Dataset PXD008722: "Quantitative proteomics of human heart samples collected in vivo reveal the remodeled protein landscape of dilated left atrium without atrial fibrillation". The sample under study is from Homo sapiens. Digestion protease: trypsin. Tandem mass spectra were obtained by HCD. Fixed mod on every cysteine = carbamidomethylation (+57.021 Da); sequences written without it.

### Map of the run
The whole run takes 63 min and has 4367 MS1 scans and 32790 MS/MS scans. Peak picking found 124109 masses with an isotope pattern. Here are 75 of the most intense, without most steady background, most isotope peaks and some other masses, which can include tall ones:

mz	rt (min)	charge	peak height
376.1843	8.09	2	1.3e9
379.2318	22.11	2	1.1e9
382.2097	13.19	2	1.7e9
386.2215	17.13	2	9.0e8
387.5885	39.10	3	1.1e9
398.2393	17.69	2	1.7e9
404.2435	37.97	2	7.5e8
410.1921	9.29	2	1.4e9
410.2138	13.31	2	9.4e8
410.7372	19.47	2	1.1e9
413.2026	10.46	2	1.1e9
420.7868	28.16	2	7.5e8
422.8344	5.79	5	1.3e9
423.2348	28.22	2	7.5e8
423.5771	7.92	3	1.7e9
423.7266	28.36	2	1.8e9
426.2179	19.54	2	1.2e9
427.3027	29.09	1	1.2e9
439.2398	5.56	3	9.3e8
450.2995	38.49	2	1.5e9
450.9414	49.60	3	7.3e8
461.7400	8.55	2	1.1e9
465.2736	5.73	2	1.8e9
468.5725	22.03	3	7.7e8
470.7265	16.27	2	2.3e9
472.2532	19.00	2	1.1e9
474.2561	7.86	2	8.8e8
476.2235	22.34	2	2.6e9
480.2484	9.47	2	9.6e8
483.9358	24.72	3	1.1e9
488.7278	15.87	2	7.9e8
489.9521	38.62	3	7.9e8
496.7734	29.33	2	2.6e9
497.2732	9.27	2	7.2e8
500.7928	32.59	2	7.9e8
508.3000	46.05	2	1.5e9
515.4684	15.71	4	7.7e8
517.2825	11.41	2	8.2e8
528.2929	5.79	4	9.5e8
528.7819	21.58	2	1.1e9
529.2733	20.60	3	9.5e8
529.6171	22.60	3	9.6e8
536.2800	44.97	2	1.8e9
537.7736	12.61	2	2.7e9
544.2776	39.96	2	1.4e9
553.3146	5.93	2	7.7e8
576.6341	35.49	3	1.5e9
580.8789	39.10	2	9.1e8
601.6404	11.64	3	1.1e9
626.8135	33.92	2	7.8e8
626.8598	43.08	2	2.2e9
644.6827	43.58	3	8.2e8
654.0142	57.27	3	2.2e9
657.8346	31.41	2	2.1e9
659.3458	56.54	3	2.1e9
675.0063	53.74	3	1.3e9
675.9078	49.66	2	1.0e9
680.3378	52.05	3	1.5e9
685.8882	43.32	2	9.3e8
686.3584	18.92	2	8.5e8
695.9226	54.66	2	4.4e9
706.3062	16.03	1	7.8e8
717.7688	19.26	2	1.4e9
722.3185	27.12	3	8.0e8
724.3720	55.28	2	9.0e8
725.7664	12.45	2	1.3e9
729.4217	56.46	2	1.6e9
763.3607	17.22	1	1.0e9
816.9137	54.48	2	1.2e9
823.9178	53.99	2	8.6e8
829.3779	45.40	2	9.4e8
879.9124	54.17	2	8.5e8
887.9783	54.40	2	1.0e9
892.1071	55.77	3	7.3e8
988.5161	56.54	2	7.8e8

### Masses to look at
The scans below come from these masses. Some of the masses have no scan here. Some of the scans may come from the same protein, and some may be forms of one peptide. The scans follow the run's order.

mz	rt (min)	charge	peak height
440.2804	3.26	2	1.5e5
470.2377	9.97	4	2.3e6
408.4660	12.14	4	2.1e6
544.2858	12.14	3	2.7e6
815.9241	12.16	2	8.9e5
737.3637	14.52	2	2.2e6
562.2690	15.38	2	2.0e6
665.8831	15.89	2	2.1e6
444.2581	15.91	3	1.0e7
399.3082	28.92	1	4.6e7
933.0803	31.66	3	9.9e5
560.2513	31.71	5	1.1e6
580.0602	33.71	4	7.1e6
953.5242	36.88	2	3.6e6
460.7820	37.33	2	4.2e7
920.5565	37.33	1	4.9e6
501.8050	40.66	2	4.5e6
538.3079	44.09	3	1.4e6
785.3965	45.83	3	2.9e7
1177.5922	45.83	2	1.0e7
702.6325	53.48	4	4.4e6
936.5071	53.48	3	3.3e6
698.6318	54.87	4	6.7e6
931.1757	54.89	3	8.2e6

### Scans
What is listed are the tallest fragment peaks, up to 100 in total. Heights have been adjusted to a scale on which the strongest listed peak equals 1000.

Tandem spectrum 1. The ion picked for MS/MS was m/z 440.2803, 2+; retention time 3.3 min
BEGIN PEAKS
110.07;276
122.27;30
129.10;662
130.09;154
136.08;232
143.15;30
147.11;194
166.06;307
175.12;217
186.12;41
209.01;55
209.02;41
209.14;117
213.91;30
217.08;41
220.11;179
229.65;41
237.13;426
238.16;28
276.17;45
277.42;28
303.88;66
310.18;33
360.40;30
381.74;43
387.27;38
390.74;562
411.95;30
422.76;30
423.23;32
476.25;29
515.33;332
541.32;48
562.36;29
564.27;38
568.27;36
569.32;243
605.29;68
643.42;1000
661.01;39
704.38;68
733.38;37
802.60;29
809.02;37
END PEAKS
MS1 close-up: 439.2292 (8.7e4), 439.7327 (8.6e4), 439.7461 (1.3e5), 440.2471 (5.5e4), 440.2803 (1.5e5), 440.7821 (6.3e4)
Candidate: VHKQLVR
Certainty: fairly high
Could also be: none
From: Kinesin-1 heavy chain (KIF5B, P33176) (or a close relative)
Matched peaks:
110.07 imm H
175.12 y1
209.14 a2
237.13 b2
387.27 y3
390.74 y6++
515.33 y4
643.42 y5

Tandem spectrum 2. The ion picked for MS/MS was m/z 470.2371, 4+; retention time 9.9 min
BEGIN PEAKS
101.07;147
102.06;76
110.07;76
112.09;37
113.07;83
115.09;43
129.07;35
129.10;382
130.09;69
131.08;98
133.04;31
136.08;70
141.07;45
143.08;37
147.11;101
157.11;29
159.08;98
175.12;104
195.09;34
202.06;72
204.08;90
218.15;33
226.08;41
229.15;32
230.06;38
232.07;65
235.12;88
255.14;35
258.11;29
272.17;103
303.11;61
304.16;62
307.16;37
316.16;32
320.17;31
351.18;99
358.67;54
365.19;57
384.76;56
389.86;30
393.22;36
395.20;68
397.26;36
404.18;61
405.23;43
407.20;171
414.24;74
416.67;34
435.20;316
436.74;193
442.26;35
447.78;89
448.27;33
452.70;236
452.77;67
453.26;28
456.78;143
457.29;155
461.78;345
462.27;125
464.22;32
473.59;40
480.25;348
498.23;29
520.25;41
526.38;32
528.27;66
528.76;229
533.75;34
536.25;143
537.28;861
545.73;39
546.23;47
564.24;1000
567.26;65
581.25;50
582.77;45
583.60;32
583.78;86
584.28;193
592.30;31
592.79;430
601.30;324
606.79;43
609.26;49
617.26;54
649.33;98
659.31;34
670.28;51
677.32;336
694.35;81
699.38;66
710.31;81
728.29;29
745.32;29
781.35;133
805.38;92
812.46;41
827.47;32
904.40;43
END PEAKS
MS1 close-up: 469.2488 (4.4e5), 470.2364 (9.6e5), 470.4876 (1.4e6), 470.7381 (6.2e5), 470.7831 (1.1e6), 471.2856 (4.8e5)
Candidate: RYDELQNSSGRDGKPR
Certainty: high
Could also be: none
From: Protein furry homolog (FRY, Q5TBA9)
Matched peaks:
101.07 imm Q
102.06 imm E
112.09 imm R-NH3
136.08 imm Y
157.11 y1-H2O
175.12 y1
229.15 y4++
255.14 y2-NH3
272.17 y2
320.17 b2
393.22 y7++
435.20 b3
436.74 y8++
457.29 y4
480.25 y9++
528.27 y10-H2O++
528.76 y10-NH3++
536.25 a4
537.28 y10++
546.23 b4-H2O
564.24 b4
592.30 y11-H2O++
592.79 y11-NH3++
601.30 y11++
649.33 y12-NH3++
659.31 b5-H2O
677.32 b5
805.38 b6

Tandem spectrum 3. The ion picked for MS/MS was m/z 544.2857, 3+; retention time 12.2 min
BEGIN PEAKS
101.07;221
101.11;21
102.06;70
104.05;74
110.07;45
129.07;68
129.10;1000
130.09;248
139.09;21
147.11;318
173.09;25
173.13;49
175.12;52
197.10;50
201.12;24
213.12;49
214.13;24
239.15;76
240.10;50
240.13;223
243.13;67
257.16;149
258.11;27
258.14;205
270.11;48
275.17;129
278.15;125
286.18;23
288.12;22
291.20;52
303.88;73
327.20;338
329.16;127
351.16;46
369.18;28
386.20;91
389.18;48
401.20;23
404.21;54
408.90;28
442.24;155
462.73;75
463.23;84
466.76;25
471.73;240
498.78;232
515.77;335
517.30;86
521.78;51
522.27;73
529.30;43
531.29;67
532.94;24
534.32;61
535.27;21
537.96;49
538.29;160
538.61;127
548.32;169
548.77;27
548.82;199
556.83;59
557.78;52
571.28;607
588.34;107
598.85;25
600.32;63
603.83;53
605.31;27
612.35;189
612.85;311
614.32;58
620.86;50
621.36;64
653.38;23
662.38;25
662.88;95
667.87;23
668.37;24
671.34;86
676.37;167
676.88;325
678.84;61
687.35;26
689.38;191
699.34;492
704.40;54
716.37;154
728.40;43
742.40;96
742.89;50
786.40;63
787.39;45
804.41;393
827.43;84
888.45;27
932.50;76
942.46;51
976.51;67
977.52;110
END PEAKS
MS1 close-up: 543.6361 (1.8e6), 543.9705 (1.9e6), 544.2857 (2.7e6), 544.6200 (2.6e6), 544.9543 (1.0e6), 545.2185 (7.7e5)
Candidate: GRDLEQKDTALEQK
Certainty: high
Could also be: none
From: Microtubule-associated protein 1A (MAP1A, P78559)
Matched peaks:
101.07 imm Q
101.11 imm K
102.06 imm E
129.10 y1-H2O
130.09 y1-NH3
147.11 y1
173.09 TA internal
197.10 b2-NH3
214.13 b2
240.10 EQ-H2O internal
243.13 LE internal
257.16 y2-H2O
258.11 EQ internal
258.14 y2-NH3
270.11 DTA-H2O internal
275.17 y2
286.18 TAL internal
288.12 DTA internal
329.16 b3
386.20 y3-H2O
401.20 DTAL internal
404.21 y3
442.24 b4
462.73 b8-H2O++
463.23 b8-NH3++
466.76 y8++
471.73 b8++
517.30 y4
521.78 y9-H2O++
538.61 precursor-NH3+++
548.77 b10-H2O++
557.78 b10++
571.28 b5
588.34 y5
605.31 b11-H2O++
614.32 b11++
671.34 a6
678.84 b12++
689.38 y6
699.34 b6
786.40 y7-H2O
787.39 y7-NH3
804.41 y7
827.43 b7
932.50 y8
942.46 b8

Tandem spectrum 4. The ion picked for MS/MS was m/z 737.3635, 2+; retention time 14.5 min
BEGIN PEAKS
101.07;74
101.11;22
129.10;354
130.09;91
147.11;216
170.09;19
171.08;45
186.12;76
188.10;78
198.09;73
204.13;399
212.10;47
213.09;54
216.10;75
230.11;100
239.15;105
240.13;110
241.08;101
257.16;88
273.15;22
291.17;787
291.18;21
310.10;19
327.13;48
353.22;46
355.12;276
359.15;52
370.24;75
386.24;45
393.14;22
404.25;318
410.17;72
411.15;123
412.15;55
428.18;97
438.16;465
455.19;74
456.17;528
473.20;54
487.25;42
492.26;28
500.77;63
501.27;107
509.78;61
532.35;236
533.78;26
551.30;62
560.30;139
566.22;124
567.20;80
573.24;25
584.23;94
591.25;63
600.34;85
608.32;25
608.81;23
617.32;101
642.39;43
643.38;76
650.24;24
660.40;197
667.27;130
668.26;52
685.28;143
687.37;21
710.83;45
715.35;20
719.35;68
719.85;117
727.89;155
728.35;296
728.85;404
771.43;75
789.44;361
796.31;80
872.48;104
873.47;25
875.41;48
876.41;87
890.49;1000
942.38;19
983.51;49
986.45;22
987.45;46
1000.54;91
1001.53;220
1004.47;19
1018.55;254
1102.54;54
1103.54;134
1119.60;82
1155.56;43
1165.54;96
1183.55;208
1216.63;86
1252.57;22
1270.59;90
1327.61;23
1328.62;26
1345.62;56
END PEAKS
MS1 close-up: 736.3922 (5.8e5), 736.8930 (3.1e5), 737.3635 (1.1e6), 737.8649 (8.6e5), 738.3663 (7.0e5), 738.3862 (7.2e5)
Candidate: (pyro)-QENTQTEQKLSGK
Certainty: high
Could also be: none
From: Kinesin-1 heavy chain (KIF5B, P33176)
Matched peaks:
101.07 imm Q
101.11 imm K
129.10 y1-H2O
130.09 y1-NH3
147.11 y1
186.12 y2-H2O
188.10 NT-CO internal
198.09 NT-H2O internal
204.13 y2
212.10 TQ-H2O internal
213.09 a2
216.10 NT internal
230.11 TQ internal
241.08 b2
273.15 y3-H2O
291.17 y3
327.13 a3
355.12 b3
359.15 QTE internal
386.24 y4-H2O
404.25 y4
428.18 a4
438.16 b4-H2O
456.17 b4
473.20 ENTQ internal
487.25 TEQK internal
500.77 y9-H2O++
501.27 y9-NH3++
509.78 y9++
532.35 y5
551.30 y10-H2O++
560.30 y10++
566.22 b5-H2O
567.20 b5-NH3
584.23 b5
608.32 y11-H2O++
608.81 y11-NH3++
617.32 y11++
642.39 y6-H2O
643.38 y6-NH3
660.40 y6
667.27 b6-H2O
668.26 b6-NH3
685.28 b6
728.35 precursor-H2O++
728.85 precursor-NH3++
771.43 y7-H2O
789.44 y7
796.31 b7-H2O
872.48 y8-H2O
873.47 y8-NH3
890.49 y8
942.38 b8
1000.54 y9-H2O
1001.53 y9-NH3
1018.55 y9
1119.60 y10
1155.56 a10
1165.54 b10-H2O
1183.55 b10
1252.57 b11-H2O
1270.59 b11
1327.61 b12
1328.62 b12 M+1
Apparently also in the isolation window: QKIVQAEGEAEAAK, charge 2, m/z 736.39; its peaks: b2 257.16, b3 370.24, y9 875.41, b9 983.51, y11 1102.54

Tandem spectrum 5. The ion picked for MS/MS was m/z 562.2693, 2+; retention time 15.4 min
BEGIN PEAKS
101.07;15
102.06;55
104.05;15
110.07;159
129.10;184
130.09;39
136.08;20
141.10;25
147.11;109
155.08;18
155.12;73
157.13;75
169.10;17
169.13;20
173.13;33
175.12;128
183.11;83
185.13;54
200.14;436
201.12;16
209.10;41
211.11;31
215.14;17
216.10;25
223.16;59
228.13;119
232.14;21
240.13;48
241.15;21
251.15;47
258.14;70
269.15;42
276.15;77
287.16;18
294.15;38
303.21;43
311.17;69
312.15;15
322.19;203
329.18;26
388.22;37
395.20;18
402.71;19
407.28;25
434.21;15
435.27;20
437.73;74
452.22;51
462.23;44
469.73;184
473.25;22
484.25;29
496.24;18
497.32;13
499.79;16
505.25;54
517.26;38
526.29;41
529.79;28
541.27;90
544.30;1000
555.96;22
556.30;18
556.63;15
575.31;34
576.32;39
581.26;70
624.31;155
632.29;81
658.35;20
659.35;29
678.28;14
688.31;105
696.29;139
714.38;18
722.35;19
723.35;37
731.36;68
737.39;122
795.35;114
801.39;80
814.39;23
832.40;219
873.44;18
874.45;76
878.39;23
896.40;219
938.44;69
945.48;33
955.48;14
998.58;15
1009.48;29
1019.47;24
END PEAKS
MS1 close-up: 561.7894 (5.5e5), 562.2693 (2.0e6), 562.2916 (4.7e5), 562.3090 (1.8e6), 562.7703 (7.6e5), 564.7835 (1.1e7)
Candidate: NLTVDEGTM(ox)K
Certainty: high
Could also be: none
From: Hydroxyacylglutathione hydrolase, mitochondrial (HAGH, Q16775)
Matched peaks:
102.06 imm E
104.05 imm M
129.10 y1-H2O
130.09 y1-NH3
147.11 y1
200.14 a2
211.11 b2-NH3
228.13 b2
294.15 y2
311.17 b3-H2O
312.15 b3-NH3
329.18 b3
388.22 y4-CH4SO
395.20 y3
434.21 y4-H2O
452.22 y4
473.25 y9-CH4SO++
496.24 y9-H2O++
505.25 y9++
517.26 y5-CH4SO
581.26 y5
632.29 y6-CH4SO
678.28 y6-H2O
696.29 y6
731.36 y7-CH4SO
795.35 y7
832.40 y8-CH4SO
878.39 y8-H2O
896.40 y8
1009.48 y9

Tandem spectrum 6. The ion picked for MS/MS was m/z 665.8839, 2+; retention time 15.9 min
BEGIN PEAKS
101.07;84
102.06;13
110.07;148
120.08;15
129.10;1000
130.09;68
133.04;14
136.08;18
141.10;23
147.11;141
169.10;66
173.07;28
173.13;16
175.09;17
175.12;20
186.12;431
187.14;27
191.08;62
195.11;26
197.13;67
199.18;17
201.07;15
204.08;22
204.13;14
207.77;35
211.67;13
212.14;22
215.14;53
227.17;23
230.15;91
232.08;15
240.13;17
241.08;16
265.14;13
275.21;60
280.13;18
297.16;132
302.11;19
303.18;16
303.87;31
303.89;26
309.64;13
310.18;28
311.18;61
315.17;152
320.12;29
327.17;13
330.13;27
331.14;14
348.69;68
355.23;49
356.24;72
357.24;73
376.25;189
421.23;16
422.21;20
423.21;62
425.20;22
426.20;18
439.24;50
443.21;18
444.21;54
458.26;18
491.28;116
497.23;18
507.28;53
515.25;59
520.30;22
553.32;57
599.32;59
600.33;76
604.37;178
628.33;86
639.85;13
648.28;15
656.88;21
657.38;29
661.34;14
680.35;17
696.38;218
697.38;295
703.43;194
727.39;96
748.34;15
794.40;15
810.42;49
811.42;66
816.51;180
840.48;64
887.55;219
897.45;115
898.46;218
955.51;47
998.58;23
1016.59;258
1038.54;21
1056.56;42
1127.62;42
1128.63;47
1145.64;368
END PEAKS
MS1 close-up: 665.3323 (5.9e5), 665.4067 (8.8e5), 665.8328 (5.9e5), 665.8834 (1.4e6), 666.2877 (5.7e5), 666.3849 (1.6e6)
Candidate: GKEEALVLDTKK
Certainty: high
Could also be: none
From: Protein unc-45 homolog B (UNC45B, Q8IWX7)
Matched peaks:
102.06 imm E
129.10 y1-H2O
130.09 y1-NH3
147.11 y1
169.10 b2-NH3
186.12 b2
212.14 TK-H2O internal
230.15 TK internal
275.21 y2
297.16 b3-H2O
315.17 b3
330.13 EEA internal
376.25 y3
426.20 b4-H2O
443.21 EEAL internal
444.21 b4
458.26 LDTK internal
491.28 y4
497.23 b5-H2O
515.25 b5
600.33 a6
604.37 y5
628.33 b6
656.88 precursor-H2O++
703.43 y6
727.39 b7
816.51 y7
840.48 b8
887.55 y8
955.51 b9
998.58 y9-H2O
1016.59 y9
1038.54 b10-H2O
1056.56 b10
1145.64 y10

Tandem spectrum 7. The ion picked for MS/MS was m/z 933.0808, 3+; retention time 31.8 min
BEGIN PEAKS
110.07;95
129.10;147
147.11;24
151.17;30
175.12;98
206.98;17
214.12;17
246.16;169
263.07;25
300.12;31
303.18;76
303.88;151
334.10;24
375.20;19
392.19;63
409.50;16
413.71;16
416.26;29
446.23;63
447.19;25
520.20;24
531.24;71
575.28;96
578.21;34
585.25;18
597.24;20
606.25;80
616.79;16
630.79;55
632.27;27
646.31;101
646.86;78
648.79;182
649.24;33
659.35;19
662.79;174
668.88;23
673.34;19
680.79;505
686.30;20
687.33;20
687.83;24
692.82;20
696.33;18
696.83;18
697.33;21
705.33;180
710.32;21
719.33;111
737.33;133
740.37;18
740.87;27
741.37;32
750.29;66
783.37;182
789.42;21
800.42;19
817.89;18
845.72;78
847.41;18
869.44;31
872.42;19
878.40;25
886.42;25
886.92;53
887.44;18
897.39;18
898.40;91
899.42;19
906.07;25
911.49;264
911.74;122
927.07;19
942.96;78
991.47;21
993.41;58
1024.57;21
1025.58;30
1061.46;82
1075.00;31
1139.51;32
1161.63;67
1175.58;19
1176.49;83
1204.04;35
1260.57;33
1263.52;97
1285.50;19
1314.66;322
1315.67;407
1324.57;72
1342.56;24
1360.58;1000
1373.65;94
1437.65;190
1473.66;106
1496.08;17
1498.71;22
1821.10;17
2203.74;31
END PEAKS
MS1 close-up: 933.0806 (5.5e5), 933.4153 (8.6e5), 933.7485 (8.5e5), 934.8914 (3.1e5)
Candidate: M(ox)DKEETKDW(diox)ILPSDYDHAEAEAR
Certainty: fairly high
Could also be: none
From: Calumenin (CALU, O43852)
Matched peaks:
110.07 imm H
175.12 y1
246.16 y2
263.07 b2
300.12 PSD internal
334.10 DW(diox) internal
375.20 y3
392.19 y7++
446.23 y4
447.19 DW(diox)I internal
520.20 b4
531.24 y9++
575.28 y5
578.21 PSDYD internal
585.25 b5-CH4SO
597.24 b9-H2O++
606.25 b9++
632.27 y11++
646.31 y6
649.24 b5
662.79 b10++
680.79 y12++
686.30 b6-CH4SO
710.32 b11-H2O++
719.33 b11++
737.33 y13++
750.29 b6
783.37 y7
845.72 y21+++
878.40 b7
898.40 y8
911.74 precursor-CH4SO+++
927.07 precursor-H2O+++
993.41 b8
1061.46 y9
1075.00 y18++
1139.51 y19++
1176.49 y10
1204.04 y20++
1260.57 b10-CH4SO
1263.52 y11
1324.57 b10
1342.56 y12-H2O
1360.58 y12
1373.65 b11-CH4SO
1437.65 b11
1473.66 y13

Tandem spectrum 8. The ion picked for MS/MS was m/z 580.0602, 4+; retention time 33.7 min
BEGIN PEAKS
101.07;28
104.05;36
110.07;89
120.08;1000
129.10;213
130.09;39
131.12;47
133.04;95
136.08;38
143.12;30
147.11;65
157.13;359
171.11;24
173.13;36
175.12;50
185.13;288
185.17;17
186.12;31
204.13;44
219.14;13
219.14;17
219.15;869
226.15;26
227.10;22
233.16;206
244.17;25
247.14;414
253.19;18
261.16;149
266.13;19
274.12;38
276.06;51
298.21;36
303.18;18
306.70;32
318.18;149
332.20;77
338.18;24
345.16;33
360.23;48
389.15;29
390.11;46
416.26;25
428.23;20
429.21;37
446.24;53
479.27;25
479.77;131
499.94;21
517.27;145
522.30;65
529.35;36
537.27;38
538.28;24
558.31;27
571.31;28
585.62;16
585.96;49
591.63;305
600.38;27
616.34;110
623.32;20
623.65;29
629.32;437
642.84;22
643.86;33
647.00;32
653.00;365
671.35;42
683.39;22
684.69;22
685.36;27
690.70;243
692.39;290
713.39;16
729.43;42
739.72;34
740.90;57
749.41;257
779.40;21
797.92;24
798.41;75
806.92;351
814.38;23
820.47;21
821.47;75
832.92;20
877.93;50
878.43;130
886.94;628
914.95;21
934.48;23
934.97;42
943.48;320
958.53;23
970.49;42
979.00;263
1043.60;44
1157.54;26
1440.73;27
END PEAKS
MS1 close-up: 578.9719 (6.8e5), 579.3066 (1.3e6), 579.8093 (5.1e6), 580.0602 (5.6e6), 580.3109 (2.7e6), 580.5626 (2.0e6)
Candidate: VFLALCDNPKDRGTIVAQGGGK picked at isotope +1
Certainty: high
Could also be: none
From: Protein unc-45 homolog B (UNC45B, Q8IWX7)
Matched peaks:
101.07 imm Q
120.08 imm F
129.10 y1-H2O
130.09 y1-NH3
133.04 imm C(cam)
143.12 VA-CO internal
147.11 y1
157.13 LA-CO internal
171.11 VA internal
185.13 LA internal
186.12 y2-H2O
204.13 y2
219.15 a2
226.15 PK internal
233.16 FL-CO internal
247.14 b2
261.16 FL internal
274.12 LC internal
276.06 CD internal
298.21 LAL internal
318.18 y4
332.20 FLA internal
345.16 ALC internal
360.23 b3
389.15 LCD internal
390.11 CDN internal
429.21 y5-NH3
446.24 y5
499.94 y15+++
517.27 y6
522.30 y11++
538.28 y16+++
591.63 y17+++
616.34 y7
629.32 y18+++
643.86 y13++
653.00 y19+++
683.39 y14-H2O++
690.70 y20+++
692.39 y14++
739.72 y21+++
740.90 y15-NH3++
749.41 y15++
797.92 y16-H2O++
798.41 y16-NH3++
806.92 y16++
877.93 y17-H2O++
878.43 y17-NH3++
886.94 y17++
934.48 y18-H2O++
934.97 y18-NH3++
943.48 y18++
970.49 y19-NH3++
979.00 y19++
1043.60 y11

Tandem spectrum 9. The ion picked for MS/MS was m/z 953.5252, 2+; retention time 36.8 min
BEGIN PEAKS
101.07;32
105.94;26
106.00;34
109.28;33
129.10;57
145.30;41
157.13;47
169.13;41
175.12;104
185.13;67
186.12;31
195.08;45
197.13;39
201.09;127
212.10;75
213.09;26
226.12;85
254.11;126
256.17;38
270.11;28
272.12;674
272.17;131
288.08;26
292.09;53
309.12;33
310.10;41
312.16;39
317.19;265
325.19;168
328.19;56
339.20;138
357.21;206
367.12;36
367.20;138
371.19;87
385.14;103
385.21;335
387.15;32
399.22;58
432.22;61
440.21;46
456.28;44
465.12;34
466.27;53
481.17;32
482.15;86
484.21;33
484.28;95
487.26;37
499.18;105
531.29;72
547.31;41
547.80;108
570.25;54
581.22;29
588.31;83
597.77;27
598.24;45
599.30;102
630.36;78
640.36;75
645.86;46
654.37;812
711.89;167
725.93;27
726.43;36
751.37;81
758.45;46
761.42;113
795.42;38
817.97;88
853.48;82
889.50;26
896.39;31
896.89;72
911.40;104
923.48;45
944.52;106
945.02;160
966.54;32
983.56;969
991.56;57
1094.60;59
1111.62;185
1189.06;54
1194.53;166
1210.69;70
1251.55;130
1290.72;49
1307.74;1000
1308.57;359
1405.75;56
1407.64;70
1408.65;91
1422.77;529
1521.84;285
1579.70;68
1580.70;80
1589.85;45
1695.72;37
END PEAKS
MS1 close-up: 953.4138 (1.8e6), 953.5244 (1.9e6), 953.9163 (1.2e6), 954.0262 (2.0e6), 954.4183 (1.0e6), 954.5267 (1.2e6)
Candidate: EAAIVDPVQPQKVVDAAR
Certainty: high
Could also be: none
From: Hydroxyacylglutathione hydrolase, mitochondrial (HAGH, Q16775)
Matched peaks:
101.07 imm Q
157.13 AI-CO internal
169.13 PV-CO internal
175.12 y1
185.13 AI internal
197.13 PV internal
201.09 b2
213.09 DP internal
226.12 QP internal
254.11 b3-H2O
256.17 AAI internal
272.12 b3
312.16 VDP internal
317.19 y3
325.19 PVQ internal
328.19 IVD internal
357.21 a4
367.20 b4-H2O
385.21 b4
399.22 AIVD internal
432.22 y4
440.21 DPVQ internal
456.28 a5
466.27 b5-H2O
484.28 b5
531.29 y5
547.31 y10-H2O++
547.80 y10-NH3++
599.30 b6
630.36 y6
645.86 y12-NH3++
654.37 y12++
711.89 y13++
758.45 y7
761.42 y14++
795.42 b8
817.97 y15++
853.48 y16++
923.48 b9
944.52 precursor-H2O++
945.02 precursor-NH3++
966.54 y9-NH3
983.56 y9
1094.60 y10-NH3
1111.62 y10
1210.69 y11
1290.72 y12-NH3
1307.74 y12
1405.75 y13-NH3
1422.77 y13
1521.84 y14
1589.85 b15
Apparently also in the isolation window: NPDGDVGGPWCYTTNPR, charge 2, m/z 953.42; its peaks: b2 212.10, y2 272.17, y4 487.26, b5 499.18, y5 588.31, y6 751.37, y7 911.40, y9 1194.53, y10 1251.55, y11 1308.57, y12 1407.64, y14 1579.70

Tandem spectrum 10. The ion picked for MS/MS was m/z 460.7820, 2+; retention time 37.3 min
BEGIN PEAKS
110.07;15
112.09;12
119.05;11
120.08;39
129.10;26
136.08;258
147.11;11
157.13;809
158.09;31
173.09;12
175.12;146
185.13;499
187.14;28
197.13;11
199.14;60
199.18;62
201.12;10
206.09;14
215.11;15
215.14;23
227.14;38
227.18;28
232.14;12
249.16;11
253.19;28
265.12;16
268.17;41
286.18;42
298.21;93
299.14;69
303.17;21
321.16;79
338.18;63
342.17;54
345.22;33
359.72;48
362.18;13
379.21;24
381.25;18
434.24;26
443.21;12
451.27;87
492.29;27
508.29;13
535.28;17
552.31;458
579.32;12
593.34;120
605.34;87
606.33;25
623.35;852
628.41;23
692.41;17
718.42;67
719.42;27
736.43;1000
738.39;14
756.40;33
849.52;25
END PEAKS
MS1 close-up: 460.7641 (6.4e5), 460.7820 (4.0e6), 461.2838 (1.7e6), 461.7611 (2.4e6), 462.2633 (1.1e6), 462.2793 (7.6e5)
Candidate: ALLATLYR
Certainty: high
Could also be: none
From: Protein unc-45 homolog B (UNC45B, Q8IWX7)
Matched peaks:
112.09 imm R-NH3
136.08 imm Y
157.13 a2
158.09 y1-NH3
173.09 AT internal
175.12 y1
185.13 b2
187.14 TL-CO internal
197.13 TL-H2O internal
199.18 LL-CO internal
215.14 TL internal
227.18 LL internal
268.17 LAT-H2O internal
286.18 LAT internal
298.21 b3
303.17 y5-H2O++
321.16 y2-NH3
338.18 y2
359.72 y6-H2O++
434.24 y3-NH3
451.27 y3
535.28 y4-NH3
552.31 y4
605.34 y5-H2O
623.35 y5
718.42 y6-H2O
736.43 y6
849.52 y7

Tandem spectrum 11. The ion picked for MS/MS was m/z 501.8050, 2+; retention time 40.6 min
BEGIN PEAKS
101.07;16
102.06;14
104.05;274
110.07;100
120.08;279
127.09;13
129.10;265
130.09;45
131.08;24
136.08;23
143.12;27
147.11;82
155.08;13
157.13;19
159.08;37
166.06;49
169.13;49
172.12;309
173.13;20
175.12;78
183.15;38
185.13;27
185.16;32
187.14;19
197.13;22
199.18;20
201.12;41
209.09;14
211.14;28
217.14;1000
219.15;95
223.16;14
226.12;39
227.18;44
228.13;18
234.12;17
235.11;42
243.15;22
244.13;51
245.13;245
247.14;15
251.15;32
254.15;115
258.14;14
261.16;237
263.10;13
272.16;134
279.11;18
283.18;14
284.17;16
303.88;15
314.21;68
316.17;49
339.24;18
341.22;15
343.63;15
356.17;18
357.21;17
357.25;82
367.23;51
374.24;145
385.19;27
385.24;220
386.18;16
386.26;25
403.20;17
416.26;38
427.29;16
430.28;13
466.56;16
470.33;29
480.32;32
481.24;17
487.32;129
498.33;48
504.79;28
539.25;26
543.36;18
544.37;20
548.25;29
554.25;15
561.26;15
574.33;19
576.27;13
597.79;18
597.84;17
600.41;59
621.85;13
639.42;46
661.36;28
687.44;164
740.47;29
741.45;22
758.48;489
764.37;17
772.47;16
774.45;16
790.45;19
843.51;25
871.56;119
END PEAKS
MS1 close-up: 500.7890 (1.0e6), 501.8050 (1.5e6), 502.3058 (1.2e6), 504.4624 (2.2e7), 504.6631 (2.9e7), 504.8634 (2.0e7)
Candidate: MLASILINK
Certainty: high
Could also be: none
From: Protein unc-45 homolog B (UNC45B, Q8IWX7)
Matched peaks:
104.05 imm M
129.10 y1-H2O
130.09 y1-NH3
131.08 AS-CO internal
147.11 y1
157.13 LA-CO internal
159.08 AS internal
173.13 SI-CO internal
185.13 LA internal
199.18 IL-CO internal
201.12 SI internal
217.14 a2
227.18 IL internal
228.13 IN internal
243.15 y2-H2O
244.13 y2-NH3
245.13 b2
254.15 LAS-H2O internal
261.16 y2
272.16 LAS internal
314.21 SIL internal
316.17 b3
341.22 LIN internal
357.21 y3-NH3
374.24 y3
385.19 b4-H2O
385.24 LASI internal
403.20 b4
427.29 SILI internal
487.32 y4
600.41 y5
687.44 y6
740.47 y7-H2O
741.45 y7-NH3
758.48 y7
871.56 y8

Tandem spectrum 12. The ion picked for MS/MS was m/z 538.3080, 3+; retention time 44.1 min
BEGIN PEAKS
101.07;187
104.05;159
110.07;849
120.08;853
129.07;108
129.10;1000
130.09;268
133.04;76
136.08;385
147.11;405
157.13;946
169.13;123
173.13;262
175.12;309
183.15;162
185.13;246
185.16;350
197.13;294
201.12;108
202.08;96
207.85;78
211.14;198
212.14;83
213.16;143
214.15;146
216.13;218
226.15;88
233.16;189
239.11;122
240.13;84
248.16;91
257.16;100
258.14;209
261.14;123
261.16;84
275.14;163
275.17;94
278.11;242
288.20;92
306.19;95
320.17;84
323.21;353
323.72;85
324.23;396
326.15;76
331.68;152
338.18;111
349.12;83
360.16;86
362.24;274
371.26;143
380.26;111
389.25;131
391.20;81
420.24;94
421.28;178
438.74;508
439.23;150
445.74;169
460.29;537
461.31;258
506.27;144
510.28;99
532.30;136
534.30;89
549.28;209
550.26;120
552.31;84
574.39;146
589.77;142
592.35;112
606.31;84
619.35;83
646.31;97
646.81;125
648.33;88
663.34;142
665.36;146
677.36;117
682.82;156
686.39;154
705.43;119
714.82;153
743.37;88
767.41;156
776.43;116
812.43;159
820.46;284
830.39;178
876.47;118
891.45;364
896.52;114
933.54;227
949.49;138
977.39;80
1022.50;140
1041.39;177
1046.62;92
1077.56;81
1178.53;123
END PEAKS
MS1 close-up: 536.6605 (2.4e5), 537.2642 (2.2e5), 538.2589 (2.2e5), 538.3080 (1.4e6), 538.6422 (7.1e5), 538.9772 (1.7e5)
Candidate: QITSHLLDMLVSKK
Certainty: high
Could also be: none
From: Protein unc-45 homolog B (UNC45B, Q8IWX7)
Matched peaks:
101.07 a1
104.05 imm M
110.07 imm H
129.10 y1-H2O
130.09 y1-NH3
147.11 y1
214.15 a2
275.14 b5-H2O++
320.17 SHL-H2O internal
326.15 TSH internal
331.68 b6-H2O++
338.18 SHL internal
360.16 LDM internal
362.24 y3
439.23 ITSH internal
445.74 b8-H2O++
461.31 y4
532.30 precursor-H2O+++
549.28 b5-H2O
550.26 b5-NH3
574.39 y5
592.35 y10++
663.34 b6-NH3
686.39 y12++
705.43 y6
776.43 b7-NH3
820.46 y7
891.45 b8-NH3
933.54 y8
1022.50 b9-NH3
1046.62 y9

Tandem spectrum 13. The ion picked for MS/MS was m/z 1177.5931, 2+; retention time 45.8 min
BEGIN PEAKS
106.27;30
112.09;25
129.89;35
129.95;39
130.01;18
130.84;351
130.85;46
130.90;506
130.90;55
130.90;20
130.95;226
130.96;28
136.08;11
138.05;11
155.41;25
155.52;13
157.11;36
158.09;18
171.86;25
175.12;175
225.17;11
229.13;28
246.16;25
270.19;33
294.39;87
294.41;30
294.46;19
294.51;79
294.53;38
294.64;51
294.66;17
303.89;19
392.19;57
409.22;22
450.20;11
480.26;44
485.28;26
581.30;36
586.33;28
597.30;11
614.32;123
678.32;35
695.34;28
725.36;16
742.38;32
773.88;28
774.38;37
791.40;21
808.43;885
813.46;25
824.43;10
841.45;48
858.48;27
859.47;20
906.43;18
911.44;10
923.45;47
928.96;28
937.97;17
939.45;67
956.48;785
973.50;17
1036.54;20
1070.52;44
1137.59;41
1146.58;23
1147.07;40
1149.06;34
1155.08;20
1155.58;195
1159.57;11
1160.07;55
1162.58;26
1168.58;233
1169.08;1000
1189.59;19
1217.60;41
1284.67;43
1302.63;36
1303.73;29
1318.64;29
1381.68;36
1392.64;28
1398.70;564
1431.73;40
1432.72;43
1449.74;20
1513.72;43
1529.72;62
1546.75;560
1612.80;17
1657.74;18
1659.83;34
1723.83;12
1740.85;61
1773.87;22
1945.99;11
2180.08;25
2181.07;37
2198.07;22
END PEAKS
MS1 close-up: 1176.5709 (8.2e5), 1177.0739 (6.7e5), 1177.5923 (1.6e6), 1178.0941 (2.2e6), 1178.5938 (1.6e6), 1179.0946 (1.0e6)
Candidate: RLSQEQVDNFTLDINTAYAR
Certainty: high
Could also be: none
From: MICOS complex subunit MIC60 (IMMT, Q16891)
Matched peaks:
112.09 imm R-NH3
136.08 imm Y
157.11 y1-H2O
158.09 y1-NH3
175.12 y1
229.13 y2-NH3
246.16 y2
270.19 b2
392.19 y3-NH3
409.22 y3
450.20 NTAY internal
480.26 y4
485.28 b4
581.30 y5
586.33 a5
597.30 b5-NH3
614.32 b5
678.32 y6-NH3
695.34 y6
725.36 b6-NH3
742.38 b6
773.88 b13++
774.38 b13++ M+1
791.40 y7-NH3
808.43 y7
813.46 a7
824.43 b7-NH3
841.45 b7
906.43 y8-NH3
923.45 y8
928.96 b16-H2O++
937.97 b16++
939.45 b8-NH3
956.48 b8
1036.54 y9
1070.52 b9
1137.59 y10
1168.58 precursor-H2O++
1169.08 precursor-NH3++
1189.59 a10
1217.60 b10
1284.67 y11
1318.64 b11
1381.68 y12-NH3
1398.70 y12
1431.73 b12
1513.72 y13
1529.72 b13-NH3
1546.75 b13
1612.80 y14
1659.83 b14
1723.83 y15-NH3
1740.85 y15
1773.87 b15
2180.08 b19
2181.07 b19 M+1
2198.07 y19

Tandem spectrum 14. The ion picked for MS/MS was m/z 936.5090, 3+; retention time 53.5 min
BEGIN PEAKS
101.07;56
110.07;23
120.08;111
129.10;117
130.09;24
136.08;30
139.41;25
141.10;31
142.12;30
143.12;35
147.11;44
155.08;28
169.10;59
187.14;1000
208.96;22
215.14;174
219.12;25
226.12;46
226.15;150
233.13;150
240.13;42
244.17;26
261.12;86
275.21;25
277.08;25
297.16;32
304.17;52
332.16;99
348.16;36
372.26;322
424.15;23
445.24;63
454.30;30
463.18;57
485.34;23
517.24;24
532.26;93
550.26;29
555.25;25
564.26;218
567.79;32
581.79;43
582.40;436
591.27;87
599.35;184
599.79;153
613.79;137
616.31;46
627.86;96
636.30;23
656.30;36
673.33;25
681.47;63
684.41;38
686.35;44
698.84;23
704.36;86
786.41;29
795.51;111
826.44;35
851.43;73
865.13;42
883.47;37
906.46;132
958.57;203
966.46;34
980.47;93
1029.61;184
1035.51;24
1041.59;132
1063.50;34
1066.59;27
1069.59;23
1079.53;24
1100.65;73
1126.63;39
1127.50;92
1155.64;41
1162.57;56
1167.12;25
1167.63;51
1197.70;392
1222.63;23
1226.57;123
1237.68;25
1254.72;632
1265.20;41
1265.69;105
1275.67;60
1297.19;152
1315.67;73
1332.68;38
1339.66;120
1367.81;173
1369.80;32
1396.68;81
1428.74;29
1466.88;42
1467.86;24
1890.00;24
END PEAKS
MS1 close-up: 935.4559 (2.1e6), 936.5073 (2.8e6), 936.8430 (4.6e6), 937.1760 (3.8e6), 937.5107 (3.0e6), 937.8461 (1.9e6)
Candidate: TIPYSDKLFEM(ox)VLGPAAYNVPLPKK
Certainty: high
Could also be: none
From: MICOS complex subunit MIC60 (IMMT, Q16891)
Matched peaks:
120.08 imm F
129.10 y1-H2O
130.09 y1-NH3
136.08 imm Y
141.10 PA-CO internal
147.11 y1
155.08 GP internal
169.10 PA internal
187.14 a2
215.14 b2
226.12 GPA internal
226.15 PK internal
233.13 PY-CO internal
240.13 PAA internal
261.12 PY internal
275.21 y2
277.08 EM(ox) internal
297.16 GPAA internal
348.16 PYS internal
372.26 y3
424.15 FEM(ox) internal
463.18 PYSD internal
485.34 y4
517.24 PAAYN internal
582.40 y5
591.27 PYSDK internal
599.35 y11++
616.31 PAAYNV internal
627.86 y12++
681.47 y6
684.41 y13++
704.36 PYSDKL internal
795.51 y7
865.13 y23+++
958.57 y8
1029.61 y9
1100.65 y10
1167.12 y21++
1167.63 y21++ M+1
1197.70 y11
1254.72 y12
1265.20 y23-CH4SO++
1265.69 y23-CH4SO++ M+1
1297.19 y23++
1367.81 y13
1466.88 y14

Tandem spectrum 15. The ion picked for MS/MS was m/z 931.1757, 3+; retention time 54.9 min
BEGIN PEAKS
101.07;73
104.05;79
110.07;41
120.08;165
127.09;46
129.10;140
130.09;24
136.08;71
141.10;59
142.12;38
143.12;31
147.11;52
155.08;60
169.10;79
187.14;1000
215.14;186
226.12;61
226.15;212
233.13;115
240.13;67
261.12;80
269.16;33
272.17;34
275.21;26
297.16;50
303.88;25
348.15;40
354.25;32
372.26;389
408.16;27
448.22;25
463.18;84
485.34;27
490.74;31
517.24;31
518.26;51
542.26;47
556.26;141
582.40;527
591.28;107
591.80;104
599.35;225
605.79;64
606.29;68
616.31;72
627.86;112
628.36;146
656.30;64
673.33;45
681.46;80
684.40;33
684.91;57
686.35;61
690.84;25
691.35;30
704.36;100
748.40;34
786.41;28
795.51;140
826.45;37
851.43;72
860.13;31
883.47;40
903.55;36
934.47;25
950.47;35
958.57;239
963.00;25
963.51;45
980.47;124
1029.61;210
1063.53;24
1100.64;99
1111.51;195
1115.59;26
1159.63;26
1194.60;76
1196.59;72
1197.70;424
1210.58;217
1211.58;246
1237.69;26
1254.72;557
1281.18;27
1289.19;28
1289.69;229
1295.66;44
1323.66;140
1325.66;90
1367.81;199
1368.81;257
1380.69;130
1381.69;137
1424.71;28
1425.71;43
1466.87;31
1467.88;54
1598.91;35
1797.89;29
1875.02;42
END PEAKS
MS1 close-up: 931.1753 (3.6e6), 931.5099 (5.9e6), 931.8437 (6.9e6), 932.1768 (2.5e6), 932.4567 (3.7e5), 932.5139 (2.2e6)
Relative to scan 14, the neutral mass is about 16.00 Da lighter. The peaks in common include that scan's y10, y11, y11++, y12, y12++, y13, y13++ and y14. Moved by the same mass, divided by the ion's charge: that scan's y23++ to 1289.19.
Candidate: TIPYSDKLFEMVLGPAAYNVPLPKK
Certainty: high
Could also be: none
From: MICOS complex subunit MIC60 (IMMT, Q16891)
Matched peaks:
104.05 imm M
120.08 imm F
127.09 GP-CO internal
129.10 y1-H2O
130.09 y1-NH3
136.08 imm Y
141.10 PA-CO internal
147.11 y1
155.08 GP internal
169.10 PA internal
187.14 a2
215.14 b2
226.12 GPA internal
226.15 PK internal
233.13 PY-CO internal
240.13 PAA internal
261.12 PY internal
275.21 y2
297.16 GPAA internal
348.15 PYS internal
354.25 y3-H2O
372.26 y3
408.16 FEM internal
448.22 AYNV internal
463.18 PYSD internal
485.34 y4
517.24 PAAYN internal
582.40 y5
591.28 PYSDK internal
599.35 y11++
616.31 PAAYNV internal
627.86 y12++
628.36 y12++ M+1
681.46 y6
684.40 y13++
704.36 PYSDKL internal
795.51 y7
958.57 y8
1029.61 y9
1100.64 y10
1194.60 b10
1197.70 y11
1237.69 y12-NH3
1254.72 y12
1289.19 y23++
1367.81 y13
1368.81 y13 M+1
1424.71 b12
1425.71 b12 M+1
1466.87 y14
1467.88 y14 M+1

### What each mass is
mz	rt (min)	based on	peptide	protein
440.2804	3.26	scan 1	VHKQLVR	KIF5B (or a close relative)
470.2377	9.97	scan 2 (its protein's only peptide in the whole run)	RYDELQNSSGRDGKPR	FRY (rests on one peptide)
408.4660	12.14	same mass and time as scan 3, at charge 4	GRDLEQKDTALEQK	MAP1A
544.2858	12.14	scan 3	GRDLEQKDTALEQK	MAP1A
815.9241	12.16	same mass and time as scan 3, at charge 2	GRDLEQKDTALEQK	MAP1A
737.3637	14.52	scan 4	(pyro)-QENTQTEQKLSGK	KIF5B
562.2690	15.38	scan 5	NLTVDEGTM(ox)K	HAGH
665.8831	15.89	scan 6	GKEEALVLDTKK	UNC45B
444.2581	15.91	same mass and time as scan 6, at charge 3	GKEEALVLDTKK	UNC45B
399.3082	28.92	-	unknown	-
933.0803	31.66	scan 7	M(ox)DKEETKDW(diox)ILPSDYDHAEAEAR	CALU
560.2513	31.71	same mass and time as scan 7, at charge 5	M(ox)DKEETKDW(diox)ILPSDYDHAEAEAR	CALU
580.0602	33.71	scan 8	VFLALCDNPKDRGTIVAQGGGK picked at isotope +1	UNC45B
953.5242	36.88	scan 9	EAAIVDPVQPQKVVDAAR	HAGH
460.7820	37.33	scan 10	ALLATLYR	UNC45B
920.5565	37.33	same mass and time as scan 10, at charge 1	ALLATLYR	UNC45B
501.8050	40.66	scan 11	MLASILINK	UNC45B
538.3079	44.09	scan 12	QITSHLLDMLVSKK	UNC45B
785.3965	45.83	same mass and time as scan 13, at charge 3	RLSQEQVDNFTLDINTAYAR	IMMT
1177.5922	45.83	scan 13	RLSQEQVDNFTLDINTAYAR	IMMT
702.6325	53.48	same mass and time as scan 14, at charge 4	TIPYSDKLFEM(ox)VLGPAAYNVPLPKK	IMMT
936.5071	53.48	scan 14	TIPYSDKLFEM(ox)VLGPAAYNVPLPKK	IMMT
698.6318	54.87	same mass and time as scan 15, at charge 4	TIPYSDKLFEMVLGPAAYNVPLPKK	IMMT
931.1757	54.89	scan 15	TIPYSDKLFEMVLGPAAYNVPLPKK	IMMT

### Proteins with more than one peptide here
- Scans 1 and 4: 2 peptides of Kinesin-1 heavy chain (KIF5B, P33176). These scans cover residues 214-226 and 845-851 of its 963 residues. 1 of the peptides could also come from a close relative.
- Scans 5 and 9: 2 peptides of Hydroxyacylglutathione hydrolase, mitochondrial (HAGH, Q16775). These scans cover residues 41-50 and 72-89 of its 308 residues.
- Scans 6, 8, 10, 11 and 12: 5 peptides of Protein unc-45 homolog B (UNC45B, Q8IWX7). These scans cover residues 40-47, 262-273, 277-290, 353-361 and 656-677 of its 931 residues.
- Scans 13, 14 and 15: 2 peptides of MICOS complex subunit MIC60 (IMMT, Q16891). These scans cover residues 78-102 and 526-545 of its 758 residues.